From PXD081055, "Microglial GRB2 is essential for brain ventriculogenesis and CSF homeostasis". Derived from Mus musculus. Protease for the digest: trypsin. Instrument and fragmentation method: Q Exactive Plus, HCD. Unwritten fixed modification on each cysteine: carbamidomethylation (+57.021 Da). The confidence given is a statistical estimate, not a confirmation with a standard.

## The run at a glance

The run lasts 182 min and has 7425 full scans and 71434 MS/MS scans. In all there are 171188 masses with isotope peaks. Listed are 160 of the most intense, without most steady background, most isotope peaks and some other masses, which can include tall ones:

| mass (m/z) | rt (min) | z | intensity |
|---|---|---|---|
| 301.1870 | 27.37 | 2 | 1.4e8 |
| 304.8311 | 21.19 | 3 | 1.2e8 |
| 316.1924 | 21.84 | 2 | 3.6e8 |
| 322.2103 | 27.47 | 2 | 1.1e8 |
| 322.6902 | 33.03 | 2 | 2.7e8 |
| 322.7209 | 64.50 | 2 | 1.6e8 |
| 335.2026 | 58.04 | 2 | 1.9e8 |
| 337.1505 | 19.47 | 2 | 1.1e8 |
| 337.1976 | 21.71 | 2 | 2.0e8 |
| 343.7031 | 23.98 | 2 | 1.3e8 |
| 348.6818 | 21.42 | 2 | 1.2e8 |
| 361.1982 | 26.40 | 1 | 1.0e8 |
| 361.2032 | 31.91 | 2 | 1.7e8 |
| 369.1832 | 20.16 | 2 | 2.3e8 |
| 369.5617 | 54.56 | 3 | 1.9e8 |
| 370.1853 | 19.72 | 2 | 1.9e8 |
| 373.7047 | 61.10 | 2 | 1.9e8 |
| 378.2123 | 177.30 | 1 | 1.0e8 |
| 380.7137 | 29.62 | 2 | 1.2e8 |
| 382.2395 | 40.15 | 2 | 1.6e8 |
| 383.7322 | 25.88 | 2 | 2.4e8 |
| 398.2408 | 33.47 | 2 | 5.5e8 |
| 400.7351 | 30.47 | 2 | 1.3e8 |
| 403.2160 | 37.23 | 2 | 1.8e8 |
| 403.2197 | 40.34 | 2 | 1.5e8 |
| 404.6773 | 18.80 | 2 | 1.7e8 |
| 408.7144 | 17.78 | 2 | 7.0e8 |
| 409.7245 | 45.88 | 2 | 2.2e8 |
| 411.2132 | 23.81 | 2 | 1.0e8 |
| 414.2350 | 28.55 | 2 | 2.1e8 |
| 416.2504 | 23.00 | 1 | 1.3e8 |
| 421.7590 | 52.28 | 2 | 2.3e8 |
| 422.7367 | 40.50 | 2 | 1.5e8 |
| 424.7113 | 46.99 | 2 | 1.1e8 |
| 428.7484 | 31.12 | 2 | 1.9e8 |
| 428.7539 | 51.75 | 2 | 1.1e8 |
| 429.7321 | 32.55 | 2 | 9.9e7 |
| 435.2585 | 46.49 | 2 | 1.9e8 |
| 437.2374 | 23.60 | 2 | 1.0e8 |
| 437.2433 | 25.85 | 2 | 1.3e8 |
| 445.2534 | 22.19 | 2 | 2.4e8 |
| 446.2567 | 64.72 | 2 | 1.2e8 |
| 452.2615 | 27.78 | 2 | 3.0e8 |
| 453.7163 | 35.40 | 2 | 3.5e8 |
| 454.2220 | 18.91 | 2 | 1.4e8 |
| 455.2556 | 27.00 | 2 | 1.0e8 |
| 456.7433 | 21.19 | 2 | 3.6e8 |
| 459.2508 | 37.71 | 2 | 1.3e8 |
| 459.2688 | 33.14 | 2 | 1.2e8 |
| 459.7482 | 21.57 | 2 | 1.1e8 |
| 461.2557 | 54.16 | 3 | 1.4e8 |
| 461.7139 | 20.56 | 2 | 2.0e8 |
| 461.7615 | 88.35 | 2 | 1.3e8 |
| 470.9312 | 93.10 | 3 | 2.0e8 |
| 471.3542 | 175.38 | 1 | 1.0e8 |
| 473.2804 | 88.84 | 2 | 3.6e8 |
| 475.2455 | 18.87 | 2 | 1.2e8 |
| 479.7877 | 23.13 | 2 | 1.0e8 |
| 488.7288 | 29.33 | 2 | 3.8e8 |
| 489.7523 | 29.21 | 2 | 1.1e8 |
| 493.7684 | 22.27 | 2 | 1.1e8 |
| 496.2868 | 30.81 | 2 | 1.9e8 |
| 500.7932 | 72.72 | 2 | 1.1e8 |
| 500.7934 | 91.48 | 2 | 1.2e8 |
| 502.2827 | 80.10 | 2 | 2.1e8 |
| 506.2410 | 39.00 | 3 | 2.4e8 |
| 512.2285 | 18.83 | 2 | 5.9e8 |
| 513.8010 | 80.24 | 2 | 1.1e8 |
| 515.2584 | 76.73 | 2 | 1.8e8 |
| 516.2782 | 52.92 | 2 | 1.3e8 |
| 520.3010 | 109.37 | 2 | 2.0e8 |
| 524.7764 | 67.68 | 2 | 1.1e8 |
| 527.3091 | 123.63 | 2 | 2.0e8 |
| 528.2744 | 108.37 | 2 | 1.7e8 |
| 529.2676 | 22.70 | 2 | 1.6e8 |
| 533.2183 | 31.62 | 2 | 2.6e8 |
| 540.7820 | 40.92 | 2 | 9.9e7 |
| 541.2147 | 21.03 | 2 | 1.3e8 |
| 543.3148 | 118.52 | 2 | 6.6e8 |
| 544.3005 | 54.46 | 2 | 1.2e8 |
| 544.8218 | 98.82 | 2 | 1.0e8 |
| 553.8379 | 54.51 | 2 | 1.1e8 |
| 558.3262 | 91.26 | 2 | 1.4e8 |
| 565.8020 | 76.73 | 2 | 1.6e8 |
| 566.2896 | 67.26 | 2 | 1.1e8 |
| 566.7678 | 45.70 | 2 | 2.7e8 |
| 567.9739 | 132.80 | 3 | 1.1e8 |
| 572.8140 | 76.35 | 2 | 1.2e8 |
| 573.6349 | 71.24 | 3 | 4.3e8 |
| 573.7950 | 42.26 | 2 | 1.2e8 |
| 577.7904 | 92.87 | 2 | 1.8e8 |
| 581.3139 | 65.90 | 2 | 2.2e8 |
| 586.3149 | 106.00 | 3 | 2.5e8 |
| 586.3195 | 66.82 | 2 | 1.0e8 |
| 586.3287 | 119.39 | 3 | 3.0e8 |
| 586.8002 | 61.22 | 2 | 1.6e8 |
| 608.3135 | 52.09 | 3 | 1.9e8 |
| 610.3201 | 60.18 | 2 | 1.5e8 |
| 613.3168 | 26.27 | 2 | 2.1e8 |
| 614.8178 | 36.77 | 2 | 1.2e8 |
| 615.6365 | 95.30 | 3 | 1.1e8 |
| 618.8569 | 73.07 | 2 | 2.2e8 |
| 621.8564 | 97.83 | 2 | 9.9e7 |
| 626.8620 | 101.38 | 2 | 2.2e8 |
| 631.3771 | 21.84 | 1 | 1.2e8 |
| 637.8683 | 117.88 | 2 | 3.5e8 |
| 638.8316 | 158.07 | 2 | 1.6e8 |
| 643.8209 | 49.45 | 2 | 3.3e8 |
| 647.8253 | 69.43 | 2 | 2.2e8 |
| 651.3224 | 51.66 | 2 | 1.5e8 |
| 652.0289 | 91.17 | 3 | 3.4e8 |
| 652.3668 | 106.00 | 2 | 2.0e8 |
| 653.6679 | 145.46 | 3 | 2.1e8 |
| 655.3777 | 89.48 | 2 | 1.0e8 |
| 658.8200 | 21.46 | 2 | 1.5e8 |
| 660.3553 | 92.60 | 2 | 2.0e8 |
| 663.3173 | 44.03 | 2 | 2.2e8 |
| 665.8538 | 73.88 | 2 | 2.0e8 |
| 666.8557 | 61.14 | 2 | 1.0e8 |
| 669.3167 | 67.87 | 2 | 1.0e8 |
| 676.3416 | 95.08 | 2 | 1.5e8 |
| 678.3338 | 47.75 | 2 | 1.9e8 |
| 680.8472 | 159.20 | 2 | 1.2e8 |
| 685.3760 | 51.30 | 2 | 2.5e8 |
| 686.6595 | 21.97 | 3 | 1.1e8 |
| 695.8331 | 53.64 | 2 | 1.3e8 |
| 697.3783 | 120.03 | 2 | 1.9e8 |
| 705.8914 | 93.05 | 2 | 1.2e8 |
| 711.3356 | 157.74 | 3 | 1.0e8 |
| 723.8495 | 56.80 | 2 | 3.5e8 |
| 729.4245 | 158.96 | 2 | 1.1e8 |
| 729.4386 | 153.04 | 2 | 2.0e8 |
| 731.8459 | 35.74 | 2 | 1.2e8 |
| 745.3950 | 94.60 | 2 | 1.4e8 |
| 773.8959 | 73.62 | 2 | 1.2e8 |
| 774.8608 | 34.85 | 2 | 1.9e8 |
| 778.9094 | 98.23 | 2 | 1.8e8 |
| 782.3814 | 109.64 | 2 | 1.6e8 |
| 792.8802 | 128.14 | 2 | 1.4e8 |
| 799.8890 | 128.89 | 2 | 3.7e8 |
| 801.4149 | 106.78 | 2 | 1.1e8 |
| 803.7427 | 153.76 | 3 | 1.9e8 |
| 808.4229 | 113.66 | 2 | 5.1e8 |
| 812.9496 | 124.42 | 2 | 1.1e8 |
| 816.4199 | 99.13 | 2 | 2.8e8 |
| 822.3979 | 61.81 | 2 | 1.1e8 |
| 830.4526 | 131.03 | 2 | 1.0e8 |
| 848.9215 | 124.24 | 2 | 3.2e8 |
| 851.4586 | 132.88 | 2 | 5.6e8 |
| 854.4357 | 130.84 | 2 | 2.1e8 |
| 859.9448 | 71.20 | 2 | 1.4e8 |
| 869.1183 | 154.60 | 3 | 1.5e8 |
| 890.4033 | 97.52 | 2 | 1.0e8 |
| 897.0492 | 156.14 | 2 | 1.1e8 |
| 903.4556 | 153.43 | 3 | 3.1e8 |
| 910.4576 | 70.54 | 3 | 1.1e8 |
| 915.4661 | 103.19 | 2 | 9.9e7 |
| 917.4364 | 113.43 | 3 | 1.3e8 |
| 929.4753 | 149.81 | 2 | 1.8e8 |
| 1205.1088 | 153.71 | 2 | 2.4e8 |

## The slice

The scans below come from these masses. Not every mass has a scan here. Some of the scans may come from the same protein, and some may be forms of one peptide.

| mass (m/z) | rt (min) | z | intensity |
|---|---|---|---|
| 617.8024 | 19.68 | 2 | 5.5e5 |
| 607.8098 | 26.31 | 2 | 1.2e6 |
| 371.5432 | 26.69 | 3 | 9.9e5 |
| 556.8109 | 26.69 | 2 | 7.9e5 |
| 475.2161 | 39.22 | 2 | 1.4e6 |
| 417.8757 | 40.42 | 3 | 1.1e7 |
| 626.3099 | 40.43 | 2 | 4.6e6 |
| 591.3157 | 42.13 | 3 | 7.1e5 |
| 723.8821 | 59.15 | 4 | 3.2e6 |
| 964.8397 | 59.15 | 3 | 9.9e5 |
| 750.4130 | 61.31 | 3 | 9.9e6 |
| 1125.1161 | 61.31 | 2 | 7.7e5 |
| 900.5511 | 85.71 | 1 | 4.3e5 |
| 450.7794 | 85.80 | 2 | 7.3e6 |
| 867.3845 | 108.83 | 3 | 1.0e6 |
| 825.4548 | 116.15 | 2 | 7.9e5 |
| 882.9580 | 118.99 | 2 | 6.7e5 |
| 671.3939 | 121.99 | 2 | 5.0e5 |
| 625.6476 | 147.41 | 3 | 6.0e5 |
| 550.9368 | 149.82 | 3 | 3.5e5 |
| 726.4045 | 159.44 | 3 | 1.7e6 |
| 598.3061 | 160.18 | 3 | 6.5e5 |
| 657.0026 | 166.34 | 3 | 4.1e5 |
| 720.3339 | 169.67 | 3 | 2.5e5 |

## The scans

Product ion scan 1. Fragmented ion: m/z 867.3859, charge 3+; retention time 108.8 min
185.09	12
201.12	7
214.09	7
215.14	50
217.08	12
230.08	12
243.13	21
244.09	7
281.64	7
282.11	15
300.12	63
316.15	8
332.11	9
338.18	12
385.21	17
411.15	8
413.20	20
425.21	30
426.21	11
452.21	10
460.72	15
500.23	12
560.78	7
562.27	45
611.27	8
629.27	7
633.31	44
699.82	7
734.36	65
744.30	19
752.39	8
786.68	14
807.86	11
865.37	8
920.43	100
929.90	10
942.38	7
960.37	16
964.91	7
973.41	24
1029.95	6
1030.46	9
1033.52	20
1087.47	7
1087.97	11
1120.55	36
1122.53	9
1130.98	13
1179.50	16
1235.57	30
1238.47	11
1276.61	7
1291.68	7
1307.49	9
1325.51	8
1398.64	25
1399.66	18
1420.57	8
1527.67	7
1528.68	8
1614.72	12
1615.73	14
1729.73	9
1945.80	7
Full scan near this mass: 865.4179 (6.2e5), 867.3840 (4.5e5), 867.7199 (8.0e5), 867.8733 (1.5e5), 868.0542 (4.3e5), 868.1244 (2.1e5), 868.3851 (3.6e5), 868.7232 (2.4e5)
First choice: LEPSDLSEDSEYDSIWTAHSYR (0.99)
Assignments: 185.09 -> int. PS, 201.12 -> int. LS, 215.14 -> a2, 217.08 -> int. SE, 243.13 -> b2, 281.64 -> y4++, 282.11 -> int. PSD-H2O, 300.12 -> int. PSD, 316.15 -> int. SDL, 332.11 -> int. SED, 338.18 -> y2, 413.20 -> int. PSDL, 425.21 -> y3, 452.21 -> y7-NH3++, 460.72 -> y7++, 500.23 -> int. PSDLS, 560.78 -> y9++, 562.27 -> y4, 629.27 -> int. PSDLSE, 633.31 -> y5, 699.82 -> y11++, 734.36 -> y6, 786.68 -> y20+++, 807.86 -> y13++, 865.37 -> y14++, 920.43 -> y7, 929.90 -> y15++, 973.41 -> y16++, 1029.95 -> y17++, 1033.52 -> y8, 1087.47 -> y18++, 1087.97 -> y18++ isotope, 1120.55 -> y9, 1130.98 -> y19++, 1179.50 -> y20++, 1235.57 -> y10, 1398.64 -> y11, 1614.72 -> y13, 1615.73 -> y13 isotope, 1729.73 -> y14, 1945.80 -> y16

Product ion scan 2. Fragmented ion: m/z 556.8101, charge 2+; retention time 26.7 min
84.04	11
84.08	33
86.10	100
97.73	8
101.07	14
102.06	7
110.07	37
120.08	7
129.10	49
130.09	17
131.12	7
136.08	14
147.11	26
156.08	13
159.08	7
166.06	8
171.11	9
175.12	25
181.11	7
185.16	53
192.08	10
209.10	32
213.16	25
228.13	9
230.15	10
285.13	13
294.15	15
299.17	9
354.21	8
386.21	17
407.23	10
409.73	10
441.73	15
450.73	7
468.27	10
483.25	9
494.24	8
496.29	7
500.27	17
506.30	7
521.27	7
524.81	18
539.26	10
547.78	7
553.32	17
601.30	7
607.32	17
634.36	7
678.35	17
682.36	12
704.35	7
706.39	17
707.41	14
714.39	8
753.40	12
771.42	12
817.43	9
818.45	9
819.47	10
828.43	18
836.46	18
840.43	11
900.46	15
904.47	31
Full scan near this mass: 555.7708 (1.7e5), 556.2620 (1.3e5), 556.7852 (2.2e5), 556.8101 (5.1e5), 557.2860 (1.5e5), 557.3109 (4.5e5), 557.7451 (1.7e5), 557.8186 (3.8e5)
First choice: IVEHQVLM(ox)K (0.99)
Assignments: 84.04 -> imm E-H2O, 84.08 -> imm K-NH3, 86.10 -> imm L/I, 101.07 -> imm Q, 102.06 -> imm E, 110.07 -> imm H, 129.10 -> y1-H2O, 130.09 -> y1-NH3, 147.11 -> y1, 185.16 -> a2, 213.16 -> b2, 228.13 -> int. QV, 230.15 -> y2-CH4SO, 294.15 -> y2, 354.21 -> y6-CH4SO++, 386.21 -> y6++, 407.23 -> y3, 441.73 -> y7-H2O++, 450.73 -> y7++, 494.24 -> int. VEHQ, 500.27 -> y8++, 506.30 -> y4, 524.81 -> precursor-CH4SO++, 607.32 -> b5, 634.36 -> y5, 706.39 -> b6, 771.42 -> y6, 819.47 -> b7, 836.46 -> y7-CH4SO, 900.46 -> y7

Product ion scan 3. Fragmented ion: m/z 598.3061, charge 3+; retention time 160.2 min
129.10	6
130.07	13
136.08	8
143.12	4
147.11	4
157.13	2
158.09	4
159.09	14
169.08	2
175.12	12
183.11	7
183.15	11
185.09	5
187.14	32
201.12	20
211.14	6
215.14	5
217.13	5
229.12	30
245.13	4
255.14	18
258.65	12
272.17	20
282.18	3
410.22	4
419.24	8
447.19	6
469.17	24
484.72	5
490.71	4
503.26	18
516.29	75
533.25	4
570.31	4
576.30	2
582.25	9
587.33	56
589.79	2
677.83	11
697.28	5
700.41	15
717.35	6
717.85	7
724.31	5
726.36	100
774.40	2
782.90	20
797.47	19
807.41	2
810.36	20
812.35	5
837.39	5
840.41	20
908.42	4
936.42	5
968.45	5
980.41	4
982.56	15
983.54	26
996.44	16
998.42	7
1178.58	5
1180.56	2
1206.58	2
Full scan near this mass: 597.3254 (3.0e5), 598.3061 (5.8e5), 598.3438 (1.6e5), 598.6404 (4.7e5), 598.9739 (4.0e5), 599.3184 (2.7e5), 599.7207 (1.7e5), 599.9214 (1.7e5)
First choice: IDIPSFDWPIAPFPR plus a sodium ion in place of a proton (+21.982 Da), site not determined (0.90)
Assignments: 158.09 -> y1-NH3, 159.09 -> imm W, 175.12 -> y1, 183.15 -> int. IP-CO, 185.09 -> int. PS, 201.12 -> a2, 211.14 -> int. IP, 217.13 -> int. PF-CO, 229.12 -> b2, 245.13 -> int. PF, 255.14 -> y2-NH3, 258.65 -> y4++, 272.17 -> y2, 282.18 -> int. PIA, 419.24 -> y3, 469.17 -> int. PSFD(na), 516.29 -> y4, 570.31 -> y5-NH3, 587.33 -> y5, 677.83 -> y11++, 700.41 -> y6, 717.35 -> y12-H2O++, 717.85 -> y12-NH3++, 726.36 -> y12++, 782.90 -> y13++, 797.47 -> y7, 810.36 -> b7, 840.41 -> y14++, 968.45 -> a8, 983.54 -> y8, 996.44 -> b8, 1178.58 -> a10, 1206.58 -> b10

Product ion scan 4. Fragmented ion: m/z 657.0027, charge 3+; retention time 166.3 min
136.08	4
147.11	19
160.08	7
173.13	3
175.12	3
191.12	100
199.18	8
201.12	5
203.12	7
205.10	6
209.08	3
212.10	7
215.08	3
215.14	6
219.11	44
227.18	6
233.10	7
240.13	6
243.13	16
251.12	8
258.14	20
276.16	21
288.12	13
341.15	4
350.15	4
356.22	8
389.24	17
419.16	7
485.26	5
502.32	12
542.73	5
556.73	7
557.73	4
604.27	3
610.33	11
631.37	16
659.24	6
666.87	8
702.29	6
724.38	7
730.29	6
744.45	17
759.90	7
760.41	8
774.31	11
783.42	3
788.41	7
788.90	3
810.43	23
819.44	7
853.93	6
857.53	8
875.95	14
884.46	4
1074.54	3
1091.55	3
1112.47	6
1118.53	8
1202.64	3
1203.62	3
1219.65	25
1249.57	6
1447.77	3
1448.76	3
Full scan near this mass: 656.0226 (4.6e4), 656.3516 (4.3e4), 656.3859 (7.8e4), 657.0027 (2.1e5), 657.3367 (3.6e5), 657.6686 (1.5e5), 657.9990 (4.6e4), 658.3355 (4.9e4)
First choice: not identified

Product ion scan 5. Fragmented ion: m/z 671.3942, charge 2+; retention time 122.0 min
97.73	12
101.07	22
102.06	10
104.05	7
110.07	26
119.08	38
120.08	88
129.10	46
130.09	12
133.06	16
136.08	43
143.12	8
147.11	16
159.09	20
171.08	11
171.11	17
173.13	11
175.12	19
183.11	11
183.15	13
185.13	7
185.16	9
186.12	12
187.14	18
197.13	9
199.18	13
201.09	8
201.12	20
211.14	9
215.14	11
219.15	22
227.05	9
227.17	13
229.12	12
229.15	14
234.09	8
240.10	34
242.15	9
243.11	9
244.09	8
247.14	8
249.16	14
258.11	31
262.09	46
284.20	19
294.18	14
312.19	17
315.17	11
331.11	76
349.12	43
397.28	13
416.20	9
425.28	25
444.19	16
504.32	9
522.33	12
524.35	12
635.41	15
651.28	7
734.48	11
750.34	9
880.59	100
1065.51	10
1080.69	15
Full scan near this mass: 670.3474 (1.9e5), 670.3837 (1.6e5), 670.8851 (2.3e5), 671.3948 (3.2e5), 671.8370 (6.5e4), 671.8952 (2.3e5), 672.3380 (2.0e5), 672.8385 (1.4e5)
First choice: TCSIPIPTIIVK (0.90)
Assignments: 129.10 -> y1-H2O, 130.09 -> y1-NH3, 147.11 -> y1, 229.15 -> y2-NH3, 234.09 -> a2, 262.09 -> b2, 294.18 -> int. IPT-H2O, 312.19 -> int. IPT, 331.11 -> b3-H2O, 349.12 -> b3, 425.28 -> int. IPTI, 444.19 -> b4-H2O, 522.33 -> int. PIPTI, 524.35 -> int. PTIIV, 635.41 -> int. PIPTII, 880.59 -> y8, 1080.69 -> y10

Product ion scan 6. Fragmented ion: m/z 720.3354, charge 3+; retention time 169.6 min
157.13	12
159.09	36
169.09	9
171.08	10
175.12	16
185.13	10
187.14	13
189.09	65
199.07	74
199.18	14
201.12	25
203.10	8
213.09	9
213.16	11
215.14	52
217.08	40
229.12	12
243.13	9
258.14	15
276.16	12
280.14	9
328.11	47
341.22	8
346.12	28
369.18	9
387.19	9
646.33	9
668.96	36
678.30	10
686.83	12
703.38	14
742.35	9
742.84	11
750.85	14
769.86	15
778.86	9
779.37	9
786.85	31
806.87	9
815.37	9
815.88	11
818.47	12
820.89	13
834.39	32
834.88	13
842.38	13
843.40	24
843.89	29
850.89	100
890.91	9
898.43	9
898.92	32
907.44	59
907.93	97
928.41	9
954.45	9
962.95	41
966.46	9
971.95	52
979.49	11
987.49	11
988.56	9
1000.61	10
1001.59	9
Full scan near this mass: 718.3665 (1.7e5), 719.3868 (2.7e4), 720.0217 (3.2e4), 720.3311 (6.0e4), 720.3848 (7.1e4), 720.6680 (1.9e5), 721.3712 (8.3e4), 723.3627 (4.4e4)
First choice: DTELAEELLQWFLQEEK with a potassium ion in place of a proton (+37.956 Da) (unlocalised) (0.90)
Assignments: 157.13 -> int. LA-CO, 159.09 -> imm W, 185.13 -> int. LA, 189.09 -> a2, 199.07 -> b2-H2O, 203.10 -> y3++, 215.14 -> int. EL-CO, 217.08 -> b2, 243.13 -> int. EL, 258.14 -> y2-H2O, 276.16 -> y2, 328.11 -> b3-H2O, 346.12 -> b3, 387.19 -> y3-H2O, 646.33 -> y5, 742.35 -> y11-NH3++, 750.85 -> y11++, 806.87 -> y12-NH3++, 815.37 -> y12++, 815.88 -> y12++ isotope, 842.38 -> y13-NH3++, 850.89 -> y13++, 898.43 -> y14-H2O++, 898.92 -> y14-NH3++, 907.44 -> y14++, 907.93 -> y14++ isotope, 962.95 -> y15-H2O++, 971.95 -> y15++, 979.49 -> y7

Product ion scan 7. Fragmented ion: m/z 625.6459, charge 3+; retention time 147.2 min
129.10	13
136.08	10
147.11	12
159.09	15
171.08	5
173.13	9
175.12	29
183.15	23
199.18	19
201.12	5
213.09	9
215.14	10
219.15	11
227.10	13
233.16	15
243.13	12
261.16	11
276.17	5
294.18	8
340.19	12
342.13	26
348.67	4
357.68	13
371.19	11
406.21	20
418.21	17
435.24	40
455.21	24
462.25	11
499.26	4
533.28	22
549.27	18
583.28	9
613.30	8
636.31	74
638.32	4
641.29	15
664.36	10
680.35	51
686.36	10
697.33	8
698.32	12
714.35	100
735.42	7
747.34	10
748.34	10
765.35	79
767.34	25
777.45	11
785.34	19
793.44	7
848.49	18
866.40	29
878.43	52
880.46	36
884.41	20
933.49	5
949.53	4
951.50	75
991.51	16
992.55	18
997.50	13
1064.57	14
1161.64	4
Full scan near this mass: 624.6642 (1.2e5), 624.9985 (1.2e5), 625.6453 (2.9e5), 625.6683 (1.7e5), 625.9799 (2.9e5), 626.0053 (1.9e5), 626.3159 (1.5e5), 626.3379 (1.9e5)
First choice: DPELWGSVLLESNPYR (0.99)
Assignments: 136.08 -> imm Y, 159.09 -> imm W, 175.12 -> y1, 213.09 -> b2, 215.14 -> int. EL-CO, 227.10 -> int. PE, 243.13 -> int. EL, 340.19 -> int. PEL, 342.13 -> b3, 418.21 -> y3-NH3, 435.24 -> y3, 455.21 -> b4, 549.27 -> y4, 583.28 -> int. PELWG, 613.30 -> a5, 636.31 -> y5, 641.29 -> b5, 698.32 -> b6, 747.34 -> y6-H2O, 765.35 -> y6, 767.34 -> b7-H2O, 785.34 -> b7, 866.40 -> b8-H2O, 878.43 -> y7, 884.41 -> b8, 991.51 -> y8, 997.50 -> b9

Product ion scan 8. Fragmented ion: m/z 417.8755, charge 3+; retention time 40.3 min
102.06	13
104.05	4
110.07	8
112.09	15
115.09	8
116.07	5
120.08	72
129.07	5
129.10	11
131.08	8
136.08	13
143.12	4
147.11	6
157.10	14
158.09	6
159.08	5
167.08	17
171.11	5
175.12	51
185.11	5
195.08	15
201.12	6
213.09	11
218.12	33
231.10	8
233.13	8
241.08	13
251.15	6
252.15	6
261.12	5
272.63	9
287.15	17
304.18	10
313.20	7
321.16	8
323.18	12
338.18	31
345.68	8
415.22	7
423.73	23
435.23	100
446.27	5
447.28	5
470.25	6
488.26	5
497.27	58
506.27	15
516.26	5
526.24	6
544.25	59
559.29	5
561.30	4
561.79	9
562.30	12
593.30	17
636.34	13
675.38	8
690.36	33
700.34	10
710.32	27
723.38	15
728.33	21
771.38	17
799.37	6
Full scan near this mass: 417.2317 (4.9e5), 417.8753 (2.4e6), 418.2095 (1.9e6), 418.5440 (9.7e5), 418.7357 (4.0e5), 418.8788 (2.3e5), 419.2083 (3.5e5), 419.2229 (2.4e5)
First choice: EEFRPSAPYR (0.99)
Assignments: 102.06 -> a1, 112.09 -> imm R-NH3, 120.08 -> imm F, 131.08 -> int. SA-CO, 136.08 -> imm Y, 158.09 -> y1-NH3, 159.08 -> int. SA, 175.12 -> y1, 218.12 -> y3++, 231.10 -> a2, 233.13 -> int. PY-CO, 241.08 -> b2-H2O, 261.12 -> int. PY, 272.63 -> b4-H2O++, 304.18 -> int. FR, 321.16 -> y2-NH3, 338.18 -> y2, 345.68 -> y6++, 415.22 -> y7-NH3++, 423.73 -> y7++, 435.23 -> y3, 488.26 -> y8-H2O++, 497.27 -> y8++, 506.27 -> y4, 544.25 -> b4-H2O, 561.79 -> y9++, 593.30 -> y5, 690.36 -> y6, 728.33 -> b6-H2O, 799.37 -> b7-H2O

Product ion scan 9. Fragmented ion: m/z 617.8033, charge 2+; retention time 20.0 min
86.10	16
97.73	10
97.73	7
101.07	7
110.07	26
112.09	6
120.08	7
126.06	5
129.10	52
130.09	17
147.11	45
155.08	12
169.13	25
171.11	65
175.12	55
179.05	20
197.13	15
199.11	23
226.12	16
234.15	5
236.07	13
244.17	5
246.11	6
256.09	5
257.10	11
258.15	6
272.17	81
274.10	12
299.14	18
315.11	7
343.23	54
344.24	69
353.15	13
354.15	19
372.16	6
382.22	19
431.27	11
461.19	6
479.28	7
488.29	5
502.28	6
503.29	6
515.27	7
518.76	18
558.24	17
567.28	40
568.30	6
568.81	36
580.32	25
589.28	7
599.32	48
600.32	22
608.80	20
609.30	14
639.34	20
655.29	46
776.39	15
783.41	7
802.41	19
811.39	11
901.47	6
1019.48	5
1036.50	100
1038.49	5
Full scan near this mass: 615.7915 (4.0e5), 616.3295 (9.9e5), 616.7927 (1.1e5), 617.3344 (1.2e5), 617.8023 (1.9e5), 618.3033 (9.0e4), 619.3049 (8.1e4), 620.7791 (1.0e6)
First choice: TPPQRPPPQGC (0.99)
Assignments: 101.07 -> imm Q, 112.09 -> imm R-NH3, 171.11 -> a2, 179.05 -> y1, 199.11 -> b2, 236.07 -> y2, 382.22 -> int. PQR, 461.19 -> y4, 479.28 -> int. PPQR, 518.76 -> y9++, 558.24 -> y5, 567.28 -> y10++, 580.32 -> b5, 608.80 -> precursor-H2O++, 609.30 -> precursor-NH3++, 655.29 -> y6, 811.39 -> y7, 1019.48 -> y9-NH3, 1036.50 -> y9

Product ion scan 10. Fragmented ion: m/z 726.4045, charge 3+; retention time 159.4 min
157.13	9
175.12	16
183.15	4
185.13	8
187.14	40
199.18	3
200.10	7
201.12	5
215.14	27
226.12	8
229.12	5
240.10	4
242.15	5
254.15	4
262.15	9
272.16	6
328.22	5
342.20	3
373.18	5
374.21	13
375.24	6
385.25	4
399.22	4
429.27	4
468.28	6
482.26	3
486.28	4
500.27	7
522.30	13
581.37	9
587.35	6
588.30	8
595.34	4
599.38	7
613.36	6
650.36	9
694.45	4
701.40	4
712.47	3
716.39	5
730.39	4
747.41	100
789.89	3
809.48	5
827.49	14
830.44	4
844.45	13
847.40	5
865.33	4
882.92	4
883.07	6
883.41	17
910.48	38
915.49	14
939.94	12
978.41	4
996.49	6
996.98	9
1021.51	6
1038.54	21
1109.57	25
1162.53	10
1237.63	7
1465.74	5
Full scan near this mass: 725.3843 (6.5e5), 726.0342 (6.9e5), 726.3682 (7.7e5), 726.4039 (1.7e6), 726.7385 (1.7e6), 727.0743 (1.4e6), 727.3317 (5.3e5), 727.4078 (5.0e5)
First choice: TLLTGLLDLQAQYPQFISR (0.99)
Assignments: 175.12 -> y1, 187.14 -> a2, 200.10 -> int. QA, 201.12 -> int. IS, 215.14 -> b2, 226.12 -> int. PQ, 229.12 -> int. LD, 242.15 -> int. LQ, 254.15 -> int. LTG-H2O, 262.15 -> y2, 272.16 -> int. LTG, 328.22 -> b3, 342.20 -> int. LLD, 373.18 -> int. PQF, 374.21 -> y6++, 375.24 -> y3, 385.25 -> int. LLTG, 399.22 -> int. GLLD, 429.27 -> b4, 468.28 -> b5-H2O, 522.30 -> y4, 581.37 -> b6-H2O, 599.38 -> b6, 650.36 -> y5, 694.45 -> b7-H2O, 730.39 -> y6-NH3, 747.41 -> y6, 809.48 -> b8-H2O, 827.49 -> b8, 910.48 -> y7, 1021.51 -> y8-NH3, 1038.54 -> y8, 1109.57 -> y9, 1237.63 -> y10, 1465.74 -> y12

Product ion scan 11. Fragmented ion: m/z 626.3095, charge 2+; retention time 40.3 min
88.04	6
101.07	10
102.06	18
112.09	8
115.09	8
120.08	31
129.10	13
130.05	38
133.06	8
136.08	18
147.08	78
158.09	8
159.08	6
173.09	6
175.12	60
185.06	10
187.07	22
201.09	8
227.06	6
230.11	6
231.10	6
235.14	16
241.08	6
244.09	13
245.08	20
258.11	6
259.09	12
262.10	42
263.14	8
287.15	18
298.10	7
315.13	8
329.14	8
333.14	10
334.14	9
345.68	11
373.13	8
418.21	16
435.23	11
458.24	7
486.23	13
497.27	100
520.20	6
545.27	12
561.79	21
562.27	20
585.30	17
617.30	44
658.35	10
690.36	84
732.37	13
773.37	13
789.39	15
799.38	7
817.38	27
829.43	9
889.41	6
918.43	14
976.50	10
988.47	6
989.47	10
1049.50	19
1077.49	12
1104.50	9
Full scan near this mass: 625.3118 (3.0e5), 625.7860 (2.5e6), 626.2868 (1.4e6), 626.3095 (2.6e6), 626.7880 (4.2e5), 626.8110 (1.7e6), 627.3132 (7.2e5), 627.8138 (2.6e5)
The same neutral mass as scan 8, at another charge and at about the same time. The peaks in common include that scan's y1, y3, y6, y6++, y8++ and y9++.
First choice: EEFRPSAPYR (0.99)
Assignments: 102.06 -> a1, 112.09 -> imm R-NH3, 120.08 -> imm F, 136.08 -> imm Y, 158.09 -> y1-NH3, 159.08 -> int. SA, 175.12 -> y1, 231.10 -> a2, 241.08 -> b2-H2O, 259.09 -> b2, 345.68 -> y6++, 418.21 -> y3-NH3, 435.23 -> y3, 497.27 -> y8++, 561.79 -> y9++, 617.30 -> precursor-H2O++, 690.36 -> y6, 799.38 -> b7-H2O, 817.38 -> b7, 829.43 -> y7-NH3, 976.50 -> y8-NH3, 1049.50 -> a9, 1077.49 -> b9
Probable second peptide in the scan: KQNDVFGEADQ, charge 2, m/z 625.79; its peaks: 147.08 -> y1, 262.10 -> y2, 333.14 -> y3, 486.23 -> b4, 585.30 -> b5, 732.37 -> b6, 789.39 -> b7, 918.43 -> b8, 989.47 -> b9, 1104.50 -> b10

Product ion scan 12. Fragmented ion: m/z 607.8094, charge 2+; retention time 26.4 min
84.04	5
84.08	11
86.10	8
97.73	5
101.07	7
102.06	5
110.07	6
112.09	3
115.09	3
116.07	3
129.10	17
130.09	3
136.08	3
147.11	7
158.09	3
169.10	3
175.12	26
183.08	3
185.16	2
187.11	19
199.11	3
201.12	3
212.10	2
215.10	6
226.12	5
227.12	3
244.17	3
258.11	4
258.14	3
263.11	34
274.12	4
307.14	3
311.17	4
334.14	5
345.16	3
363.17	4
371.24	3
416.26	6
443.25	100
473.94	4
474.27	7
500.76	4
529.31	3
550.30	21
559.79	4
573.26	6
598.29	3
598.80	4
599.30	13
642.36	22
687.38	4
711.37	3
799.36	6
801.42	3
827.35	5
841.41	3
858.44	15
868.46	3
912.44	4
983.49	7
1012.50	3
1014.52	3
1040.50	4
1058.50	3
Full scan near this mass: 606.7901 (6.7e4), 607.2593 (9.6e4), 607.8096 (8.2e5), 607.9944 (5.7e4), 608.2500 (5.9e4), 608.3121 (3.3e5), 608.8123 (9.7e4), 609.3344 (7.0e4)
First choice: EAGVGNGTSAPVR (0.98)
Assignments: 84.04 -> imm E-H2O, 102.06 -> a1, 112.09 -> imm R-NH3, 158.09 -> y1-NH3, 175.12 -> y1, 183.08 -> b2-H2O, 258.11 -> b3, 371.24 -> y3, 529.31 -> y5, 598.80 -> precursor-H2O++, 687.38 -> y7, 801.42 -> y8, 827.35 -> b10-NH3, 841.41 -> y9-NH3, 858.44 -> y9, 1012.50 -> a12, 1014.52 -> y11, 1040.50 -> b12
Probable second peptide in the scan: DVDSRPEIQR, charge 2, m/z 607.81; its peaks: 215.10 -> b2, 416.26 -> y3, 573.26 -> b5, 642.36 -> y5, 799.36 -> b7, 912.44 -> b8

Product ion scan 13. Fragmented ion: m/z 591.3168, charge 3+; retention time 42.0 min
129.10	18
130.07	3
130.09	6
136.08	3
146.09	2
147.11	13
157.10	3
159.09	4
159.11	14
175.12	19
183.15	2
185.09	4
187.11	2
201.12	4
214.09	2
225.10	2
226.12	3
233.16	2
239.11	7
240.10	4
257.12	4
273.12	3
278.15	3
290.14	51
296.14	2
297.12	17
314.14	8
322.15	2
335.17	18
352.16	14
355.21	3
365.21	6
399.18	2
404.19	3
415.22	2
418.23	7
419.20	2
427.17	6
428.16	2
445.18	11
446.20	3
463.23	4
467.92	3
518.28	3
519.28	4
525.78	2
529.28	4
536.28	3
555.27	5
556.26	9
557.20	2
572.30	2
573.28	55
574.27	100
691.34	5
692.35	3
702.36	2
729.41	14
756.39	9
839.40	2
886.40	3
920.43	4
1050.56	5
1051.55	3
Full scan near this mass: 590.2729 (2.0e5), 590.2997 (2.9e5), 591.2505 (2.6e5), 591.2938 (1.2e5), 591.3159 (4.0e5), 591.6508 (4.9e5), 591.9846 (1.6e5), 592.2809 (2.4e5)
First choice: SVPSHTLPSHPLTPSSK (0.85)
Assignments: 129.10 -> y1-H2O, 130.09 -> y1-NH3, 147.11 -> y1, 159.11 -> a2, 187.11 -> b2, 365.21 -> y7++, 418.23 -> y4, 519.28 -> y5, 525.78 -> y10++, 529.28 -> y15+++, 729.41 -> y7, 1050.56 -> y10

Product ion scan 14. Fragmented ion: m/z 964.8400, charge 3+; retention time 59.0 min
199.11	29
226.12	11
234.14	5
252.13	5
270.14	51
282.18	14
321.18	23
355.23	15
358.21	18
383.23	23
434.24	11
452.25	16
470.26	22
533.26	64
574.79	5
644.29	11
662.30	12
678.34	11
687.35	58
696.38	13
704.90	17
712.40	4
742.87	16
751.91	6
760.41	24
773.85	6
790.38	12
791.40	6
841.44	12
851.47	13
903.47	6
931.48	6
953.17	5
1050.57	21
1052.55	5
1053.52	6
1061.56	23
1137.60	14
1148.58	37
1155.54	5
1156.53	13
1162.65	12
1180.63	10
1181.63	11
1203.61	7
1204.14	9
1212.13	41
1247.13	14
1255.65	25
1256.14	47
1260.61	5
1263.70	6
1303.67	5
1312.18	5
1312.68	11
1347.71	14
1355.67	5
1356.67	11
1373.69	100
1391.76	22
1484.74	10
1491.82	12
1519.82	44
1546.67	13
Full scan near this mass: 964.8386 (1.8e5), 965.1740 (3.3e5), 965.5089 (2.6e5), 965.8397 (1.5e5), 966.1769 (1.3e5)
First choice: TPALSPQRPLTTQQPQSGTLKEPDSSK (0.99)
Assignments: 199.11 -> b2, 226.12 -> int. PQ, 234.14 -> y2, 252.13 -> b3-H2O, 270.14 -> b3, 282.18 -> int. PAL, 321.18 -> y3, 355.23 -> a4, 383.23 -> b4, 452.25 -> y8++, 470.26 -> b5, 533.26 -> y5, 574.79 -> y11++, 644.29 -> y6-H2O, 662.30 -> y6, 678.34 -> b7-NH3, 687.35 -> y13++, 696.38 -> b13++, 742.87 -> y14-NH3++, 751.91 -> b14-NH3++, 760.41 -> b14++, 790.38 -> y7, 851.47 -> b8, 903.47 -> y8, 1061.56 -> y10, 1148.58 -> y11, 1162.65 -> b11, 1180.63 -> b22++, 1203.61 -> y22-NH3++, 1212.13 -> y22++, 1247.13 -> y23-NH3++, 1255.65 -> y23++, 1263.70 -> b12, 1303.67 -> y24-NH3++, 1312.18 -> y24++, 1312.68 -> y24++ isotope, 1347.71 -> y25++, 1355.67 -> y13-H2O, 1356.67 -> y13-NH3, 1373.69 -> y13, 1391.76 -> b13, 1484.74 -> y14-NH3, 1491.82 -> a14, 1519.82 -> b14

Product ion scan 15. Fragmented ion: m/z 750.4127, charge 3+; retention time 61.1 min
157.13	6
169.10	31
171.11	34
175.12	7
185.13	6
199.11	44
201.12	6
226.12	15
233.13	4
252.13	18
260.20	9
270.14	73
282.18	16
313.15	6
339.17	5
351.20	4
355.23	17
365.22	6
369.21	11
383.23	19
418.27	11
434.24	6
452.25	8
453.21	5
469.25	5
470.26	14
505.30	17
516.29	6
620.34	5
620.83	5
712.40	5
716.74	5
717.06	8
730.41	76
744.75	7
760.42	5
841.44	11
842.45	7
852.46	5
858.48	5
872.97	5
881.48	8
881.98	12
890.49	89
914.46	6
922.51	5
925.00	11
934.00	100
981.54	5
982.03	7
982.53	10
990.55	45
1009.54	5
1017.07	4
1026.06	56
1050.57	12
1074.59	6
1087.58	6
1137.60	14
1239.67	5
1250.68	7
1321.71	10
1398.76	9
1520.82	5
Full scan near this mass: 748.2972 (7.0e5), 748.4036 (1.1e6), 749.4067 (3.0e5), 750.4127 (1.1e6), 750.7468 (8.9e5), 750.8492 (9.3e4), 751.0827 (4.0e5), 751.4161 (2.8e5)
Against scan 14, the neutral mass is about 643.28 Da lighter. The peaks in common include that scan's b2, b3, b4, b5 and b14++. Moved by the same mass, divided by the ion's charge: that scan's y8 to 260.20 (y2 here), y10 to 418.27 (y4 here), y11 to 505.30 (y5 here), y13 to 730.41 (y7 here), y22++ to 890.49 (y16++ here).
First choice: TPALSPQRPLTTQQPQSGTLK (0.99)
Assignments: 157.13 -> int. AL-CO, 169.10 -> int. PA, 171.11 -> a2, 185.13 -> int. AL, 199.11 -> b2, 201.12 -> y4-NH3++, 226.12 -> int. PQ, 252.13 -> b3-H2O, 260.20 -> y2, 270.14 -> b3, 282.18 -> int. PAL, 313.15 -> int. SPQ, 355.23 -> a4, 365.22 -> b4-H2O, 369.21 -> int. PALS, 383.23 -> b4, 418.27 -> y4, 452.25 -> b5-H2O, 469.25 -> int. SPQR, 470.26 -> b5, 505.30 -> y5, 712.40 -> y7-H2O, 730.41 -> y7, 760.42 -> b14++, 841.44 -> y8-NH3, 872.97 -> b16++, 881.48 -> y16-H2O++, 881.98 -> y16-NH3++, 890.49 -> y16++, 925.00 -> y17-H2O++, 934.00 -> y17++, 981.54 -> y18-H2O++, 982.03 -> y18-NH3++, 982.53 -> y18-NH3++ isotope, 990.55 -> y18++, 1026.06 -> y19++, 1074.59 -> y20++, 1087.58 -> y10, 1398.76 -> y13

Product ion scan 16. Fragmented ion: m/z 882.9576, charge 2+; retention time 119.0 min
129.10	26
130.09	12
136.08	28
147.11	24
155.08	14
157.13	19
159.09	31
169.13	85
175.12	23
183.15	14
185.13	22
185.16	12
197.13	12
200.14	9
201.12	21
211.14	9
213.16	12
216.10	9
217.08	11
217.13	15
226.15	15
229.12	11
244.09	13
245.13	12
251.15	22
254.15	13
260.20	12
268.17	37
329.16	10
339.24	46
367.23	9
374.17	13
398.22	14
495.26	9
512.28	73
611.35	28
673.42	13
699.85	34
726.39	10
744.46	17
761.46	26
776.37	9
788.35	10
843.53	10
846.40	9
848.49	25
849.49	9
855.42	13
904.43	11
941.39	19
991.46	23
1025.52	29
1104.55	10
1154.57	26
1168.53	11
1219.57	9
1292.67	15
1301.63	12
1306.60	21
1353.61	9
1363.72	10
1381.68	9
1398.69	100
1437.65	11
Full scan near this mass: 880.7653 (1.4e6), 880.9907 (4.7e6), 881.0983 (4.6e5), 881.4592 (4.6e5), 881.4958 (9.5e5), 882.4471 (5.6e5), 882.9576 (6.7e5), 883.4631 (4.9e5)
First choice: LGPVPFEGLEDVPNGPK (0.90)
Assignments: 129.10 -> y1-H2O, 130.09 -> y1-NH3, 147.11 -> y1, 226.15 -> y2-H2O, 254.15 -> int. GPV, 268.17 -> b3, 339.24 -> a4, 367.23 -> b4, 374.17 -> int. PFE, 495.26 -> y5-NH3, 512.28 -> y5, 611.35 -> b6, 699.85 -> y13++, 726.39 -> y7, 855.42 -> y8, 1025.52 -> y10, 1154.57 -> b11, 1301.63 -> y12, 1381.68 -> y13-NH3, 1398.69 -> y13

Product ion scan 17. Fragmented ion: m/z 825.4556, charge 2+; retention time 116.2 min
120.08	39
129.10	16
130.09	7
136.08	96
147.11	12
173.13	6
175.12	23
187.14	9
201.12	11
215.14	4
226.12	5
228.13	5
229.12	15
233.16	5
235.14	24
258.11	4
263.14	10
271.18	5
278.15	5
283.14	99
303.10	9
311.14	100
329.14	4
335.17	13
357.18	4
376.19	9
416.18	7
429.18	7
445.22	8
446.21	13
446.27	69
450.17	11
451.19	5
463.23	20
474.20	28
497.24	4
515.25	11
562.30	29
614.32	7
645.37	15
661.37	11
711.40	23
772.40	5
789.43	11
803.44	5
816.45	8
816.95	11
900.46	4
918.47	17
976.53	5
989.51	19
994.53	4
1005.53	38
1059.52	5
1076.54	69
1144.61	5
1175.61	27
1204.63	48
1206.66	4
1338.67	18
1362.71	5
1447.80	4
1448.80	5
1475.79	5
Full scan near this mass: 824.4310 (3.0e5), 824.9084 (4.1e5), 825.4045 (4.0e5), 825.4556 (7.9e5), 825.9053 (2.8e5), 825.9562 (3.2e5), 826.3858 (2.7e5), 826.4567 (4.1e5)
First choice: VEFLRPSFIDGTIR (0.99)
Assignments: 120.08 -> imm F, 175.12 -> y1, 201.12 -> a2, 229.12 -> b2, 271.18 -> y2-NH3, 376.19 -> b3, 446.27 -> y4, 645.37 -> b5, 711.40 -> y12++, 803.44 -> y7-H2O, 816.45 -> precursor-H2O++, 816.95 -> precursor-H2O++ isotope, 976.53 -> b8, 1005.53 -> y9, 1144.61 -> y10-NH3, 1204.63 -> b10, 1362.71 -> b12, 1447.80 -> a13, 1448.80 -> a13 isotope, 1475.79 -> b13

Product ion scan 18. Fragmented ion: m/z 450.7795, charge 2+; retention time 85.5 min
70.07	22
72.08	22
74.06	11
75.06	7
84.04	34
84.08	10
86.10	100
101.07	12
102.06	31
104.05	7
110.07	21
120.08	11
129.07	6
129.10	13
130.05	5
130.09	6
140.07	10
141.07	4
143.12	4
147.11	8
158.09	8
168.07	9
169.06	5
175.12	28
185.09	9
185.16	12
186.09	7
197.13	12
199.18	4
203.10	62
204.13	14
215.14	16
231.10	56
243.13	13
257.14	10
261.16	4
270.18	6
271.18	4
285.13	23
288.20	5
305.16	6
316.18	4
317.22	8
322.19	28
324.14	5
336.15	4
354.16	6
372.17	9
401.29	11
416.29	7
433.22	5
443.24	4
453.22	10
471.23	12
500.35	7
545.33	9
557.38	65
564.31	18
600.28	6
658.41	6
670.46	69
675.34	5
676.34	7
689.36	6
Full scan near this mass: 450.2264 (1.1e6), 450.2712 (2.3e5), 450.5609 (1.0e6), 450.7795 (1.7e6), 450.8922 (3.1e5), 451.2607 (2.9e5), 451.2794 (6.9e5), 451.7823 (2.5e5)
First choice: TEIGVLLR (0.99)
Assignments: 72.08 -> imm V, 74.06 -> a1, 84.04 -> imm E-H2O, 86.10 -> imm L/I, 102.06 -> imm E, 158.09 -> y1-NH3, 175.12 -> y1, 203.10 -> a2, 215.14 -> int. EI-CO, 231.10 -> b2, 243.13 -> int. EI, 270.18 -> int. IGV, 271.18 -> y2-NH3, 288.20 -> y2, 401.29 -> y3, 500.35 -> y4, 557.38 -> y5, 670.46 -> y6
Probable second peptide in the scan: HFSVEGQLEFR, charge 3, m/z 450.23; its peaks: 285.13 -> b2, 322.19 -> y2, 372.17 -> b3, 471.23 -> b4, 564.31 -> y4, 600.28 -> b5

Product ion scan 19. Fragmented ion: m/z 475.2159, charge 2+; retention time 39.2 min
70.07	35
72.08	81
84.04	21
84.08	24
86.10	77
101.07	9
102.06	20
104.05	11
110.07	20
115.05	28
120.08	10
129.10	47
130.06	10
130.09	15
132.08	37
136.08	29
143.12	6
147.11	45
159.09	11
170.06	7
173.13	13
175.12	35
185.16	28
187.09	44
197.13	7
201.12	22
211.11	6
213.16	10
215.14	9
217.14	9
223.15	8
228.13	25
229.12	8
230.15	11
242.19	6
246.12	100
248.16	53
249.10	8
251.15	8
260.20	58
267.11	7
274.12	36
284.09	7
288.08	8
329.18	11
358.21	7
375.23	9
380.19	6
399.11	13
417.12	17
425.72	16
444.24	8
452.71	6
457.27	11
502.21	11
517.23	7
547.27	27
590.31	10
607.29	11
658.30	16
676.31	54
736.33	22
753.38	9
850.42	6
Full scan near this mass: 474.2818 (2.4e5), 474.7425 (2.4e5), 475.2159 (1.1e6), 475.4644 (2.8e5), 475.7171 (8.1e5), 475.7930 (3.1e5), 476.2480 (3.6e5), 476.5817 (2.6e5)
First choice: SWEGDDIK (0.99)
Assignments: 84.04 -> imm E-H2O, 84.08 -> imm K-NH3, 86.10 -> imm L/I, 102.06 -> imm E, 129.10 -> y1-H2O, 130.09 -> y1-NH3, 147.11 -> y1, 159.09 -> imm W, 242.19 -> y2-H2O, 246.12 -> a2, 260.20 -> y2, 274.12 -> b2, 288.08 -> int. GDD, 375.23 -> y3, 417.12 -> int. EGDD, 547.27 -> y5, 658.30 -> y6-H2O, 676.31 -> y6

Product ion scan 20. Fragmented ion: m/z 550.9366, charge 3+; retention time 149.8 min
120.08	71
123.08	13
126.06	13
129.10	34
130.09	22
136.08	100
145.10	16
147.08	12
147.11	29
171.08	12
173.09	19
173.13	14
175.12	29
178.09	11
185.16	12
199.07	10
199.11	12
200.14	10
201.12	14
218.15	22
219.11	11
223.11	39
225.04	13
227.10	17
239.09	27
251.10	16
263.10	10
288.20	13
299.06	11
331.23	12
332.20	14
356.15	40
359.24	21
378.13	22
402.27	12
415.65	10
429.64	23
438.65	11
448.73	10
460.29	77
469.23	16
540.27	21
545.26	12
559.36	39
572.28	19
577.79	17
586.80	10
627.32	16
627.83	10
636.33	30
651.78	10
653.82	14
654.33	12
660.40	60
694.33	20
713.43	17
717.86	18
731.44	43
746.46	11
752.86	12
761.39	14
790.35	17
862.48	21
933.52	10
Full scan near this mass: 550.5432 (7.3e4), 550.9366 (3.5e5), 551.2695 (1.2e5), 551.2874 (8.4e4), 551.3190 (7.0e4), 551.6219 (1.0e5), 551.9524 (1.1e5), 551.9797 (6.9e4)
First choice: ESYVETELIFALAK with a calcium ion in place of two protons (+37.947 Da) (unlocalised) (0.90)
Assignments: 120.08 -> imm F, 129.10 -> y1-H2O, 130.09 -> y1-NH3, 136.08 -> imm Y, 147.11 -> y1, 199.07 -> b2-H2O, 200.14 -> y2-H2O, 201.12 -> y2-NH3, 218.15 -> y2, 331.23 -> y3, 332.20 -> int. IFA, 402.27 -> y4, 545.26 -> precursor-NH3+++, 577.79 -> y10-H2O++, 586.80 -> y10++, 627.32 -> y11-H2O++, 627.83 -> y11-NH3++, 636.33 -> y11++, 717.86 -> y12++, 752.86 -> y13-NH3++, 761.39 -> y13++

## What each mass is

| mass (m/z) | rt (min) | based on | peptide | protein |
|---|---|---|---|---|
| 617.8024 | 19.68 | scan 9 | TPPQRPPPQGC | a variant or close relative of Syn2 |
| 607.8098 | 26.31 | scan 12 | EAGVGNGTSAPVR | Dcps |
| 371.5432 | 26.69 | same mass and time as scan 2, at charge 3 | IVEHQVLM(ox)K | Camk4 |
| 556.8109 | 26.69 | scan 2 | IVEHQVLM(ox)K | Camk4 |
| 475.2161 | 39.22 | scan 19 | SWEGDDIK | Arhgef7 |
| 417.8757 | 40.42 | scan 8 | EEFRPSAPYR | Abat |
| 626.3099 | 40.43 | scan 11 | EEFRPSAPYR | Abat |
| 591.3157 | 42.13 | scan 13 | SVPSHTLPSHPLTPSSK | Arhgef7 |
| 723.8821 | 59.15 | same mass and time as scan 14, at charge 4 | TPALSPQRPLTTQQPQSGTLKEPDSSK | Syn2 |
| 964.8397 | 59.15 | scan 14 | TPALSPQRPLTTQQPQSGTLKEPDSSK | Syn2 |
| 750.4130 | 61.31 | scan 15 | TPALSPQRPLTTQQPQSGTLK | Syn2 |
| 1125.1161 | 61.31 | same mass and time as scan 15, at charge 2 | TPALSPQRPLTTQQPQSGTLK | Syn2 |
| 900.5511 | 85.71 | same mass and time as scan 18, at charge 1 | TEIGVLLR | Camk4 |
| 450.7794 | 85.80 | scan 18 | TEIGVLLR | Camk4 |
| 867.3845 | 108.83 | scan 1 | LEPSDLSEDSEYDSIWTAHSYR | Arhgef7 |
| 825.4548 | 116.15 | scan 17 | VEFLRPSFIDGTIR | Nectin1 |
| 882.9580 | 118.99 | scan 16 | LGPVPFEGLEDVPNGPK | Magee1 |
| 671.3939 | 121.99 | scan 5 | TCSIPIPTIIVK | Shank2 |
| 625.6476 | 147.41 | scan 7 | DPELWGSVLLESNPYR | Cltc |
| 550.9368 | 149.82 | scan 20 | ESYVETELIFALAK with a calcium ion in place of two protons (+37.947 Da) (unlocalised) | Cltc |
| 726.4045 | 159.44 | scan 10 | TLLTGLLDLQAQYPQFISR | Abat |
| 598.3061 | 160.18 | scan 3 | IDIPSFDWPIAPFPR plus a sodium ion in place of a proton (+21.982 Da), site not determined | Abat |
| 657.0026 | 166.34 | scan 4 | unassigned | - |
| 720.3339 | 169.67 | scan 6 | DTELAEELLQWFLQEEK and a potassium ion in place of a proton (+37.956 Da), position not fixed by the fragments | Cltc |

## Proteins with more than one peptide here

- Scans 1, 13 and 19: 3 peptides of Rho guanine nucleotide exchange factor 7 (Arhgef7, Q9ES28). These scans cover residues 447-454, 570-586 and 744-765 of its 862 residues.
- Scans 2 and 18: 2 peptides of Calcium/calmodulin-dependent protein kinase type IV (Camk4, P08414). These scans cover residues 84-91 and 187-195 of its 469 residues.
- Scans 3, 8, 10 and 11: 3 peptides of 4-aminobutyrate aminotransferase, mitochondrial (Abat, P61922). These scans cover residues 236-250, 368-377 and 414-432 of its 500 residues.
- Scans 6, 7 and 20: 3 peptides of Clathrin heavy chain 1 (Cltc, Q68FD5). These scans cover residues 952-967, 1166-1179 and 1546-1562 of its 1675 residues.
- Scans 9, 14 and 15: 3 peptides of Synapsin-2 (Syn2, Q64332) or of its close relatives.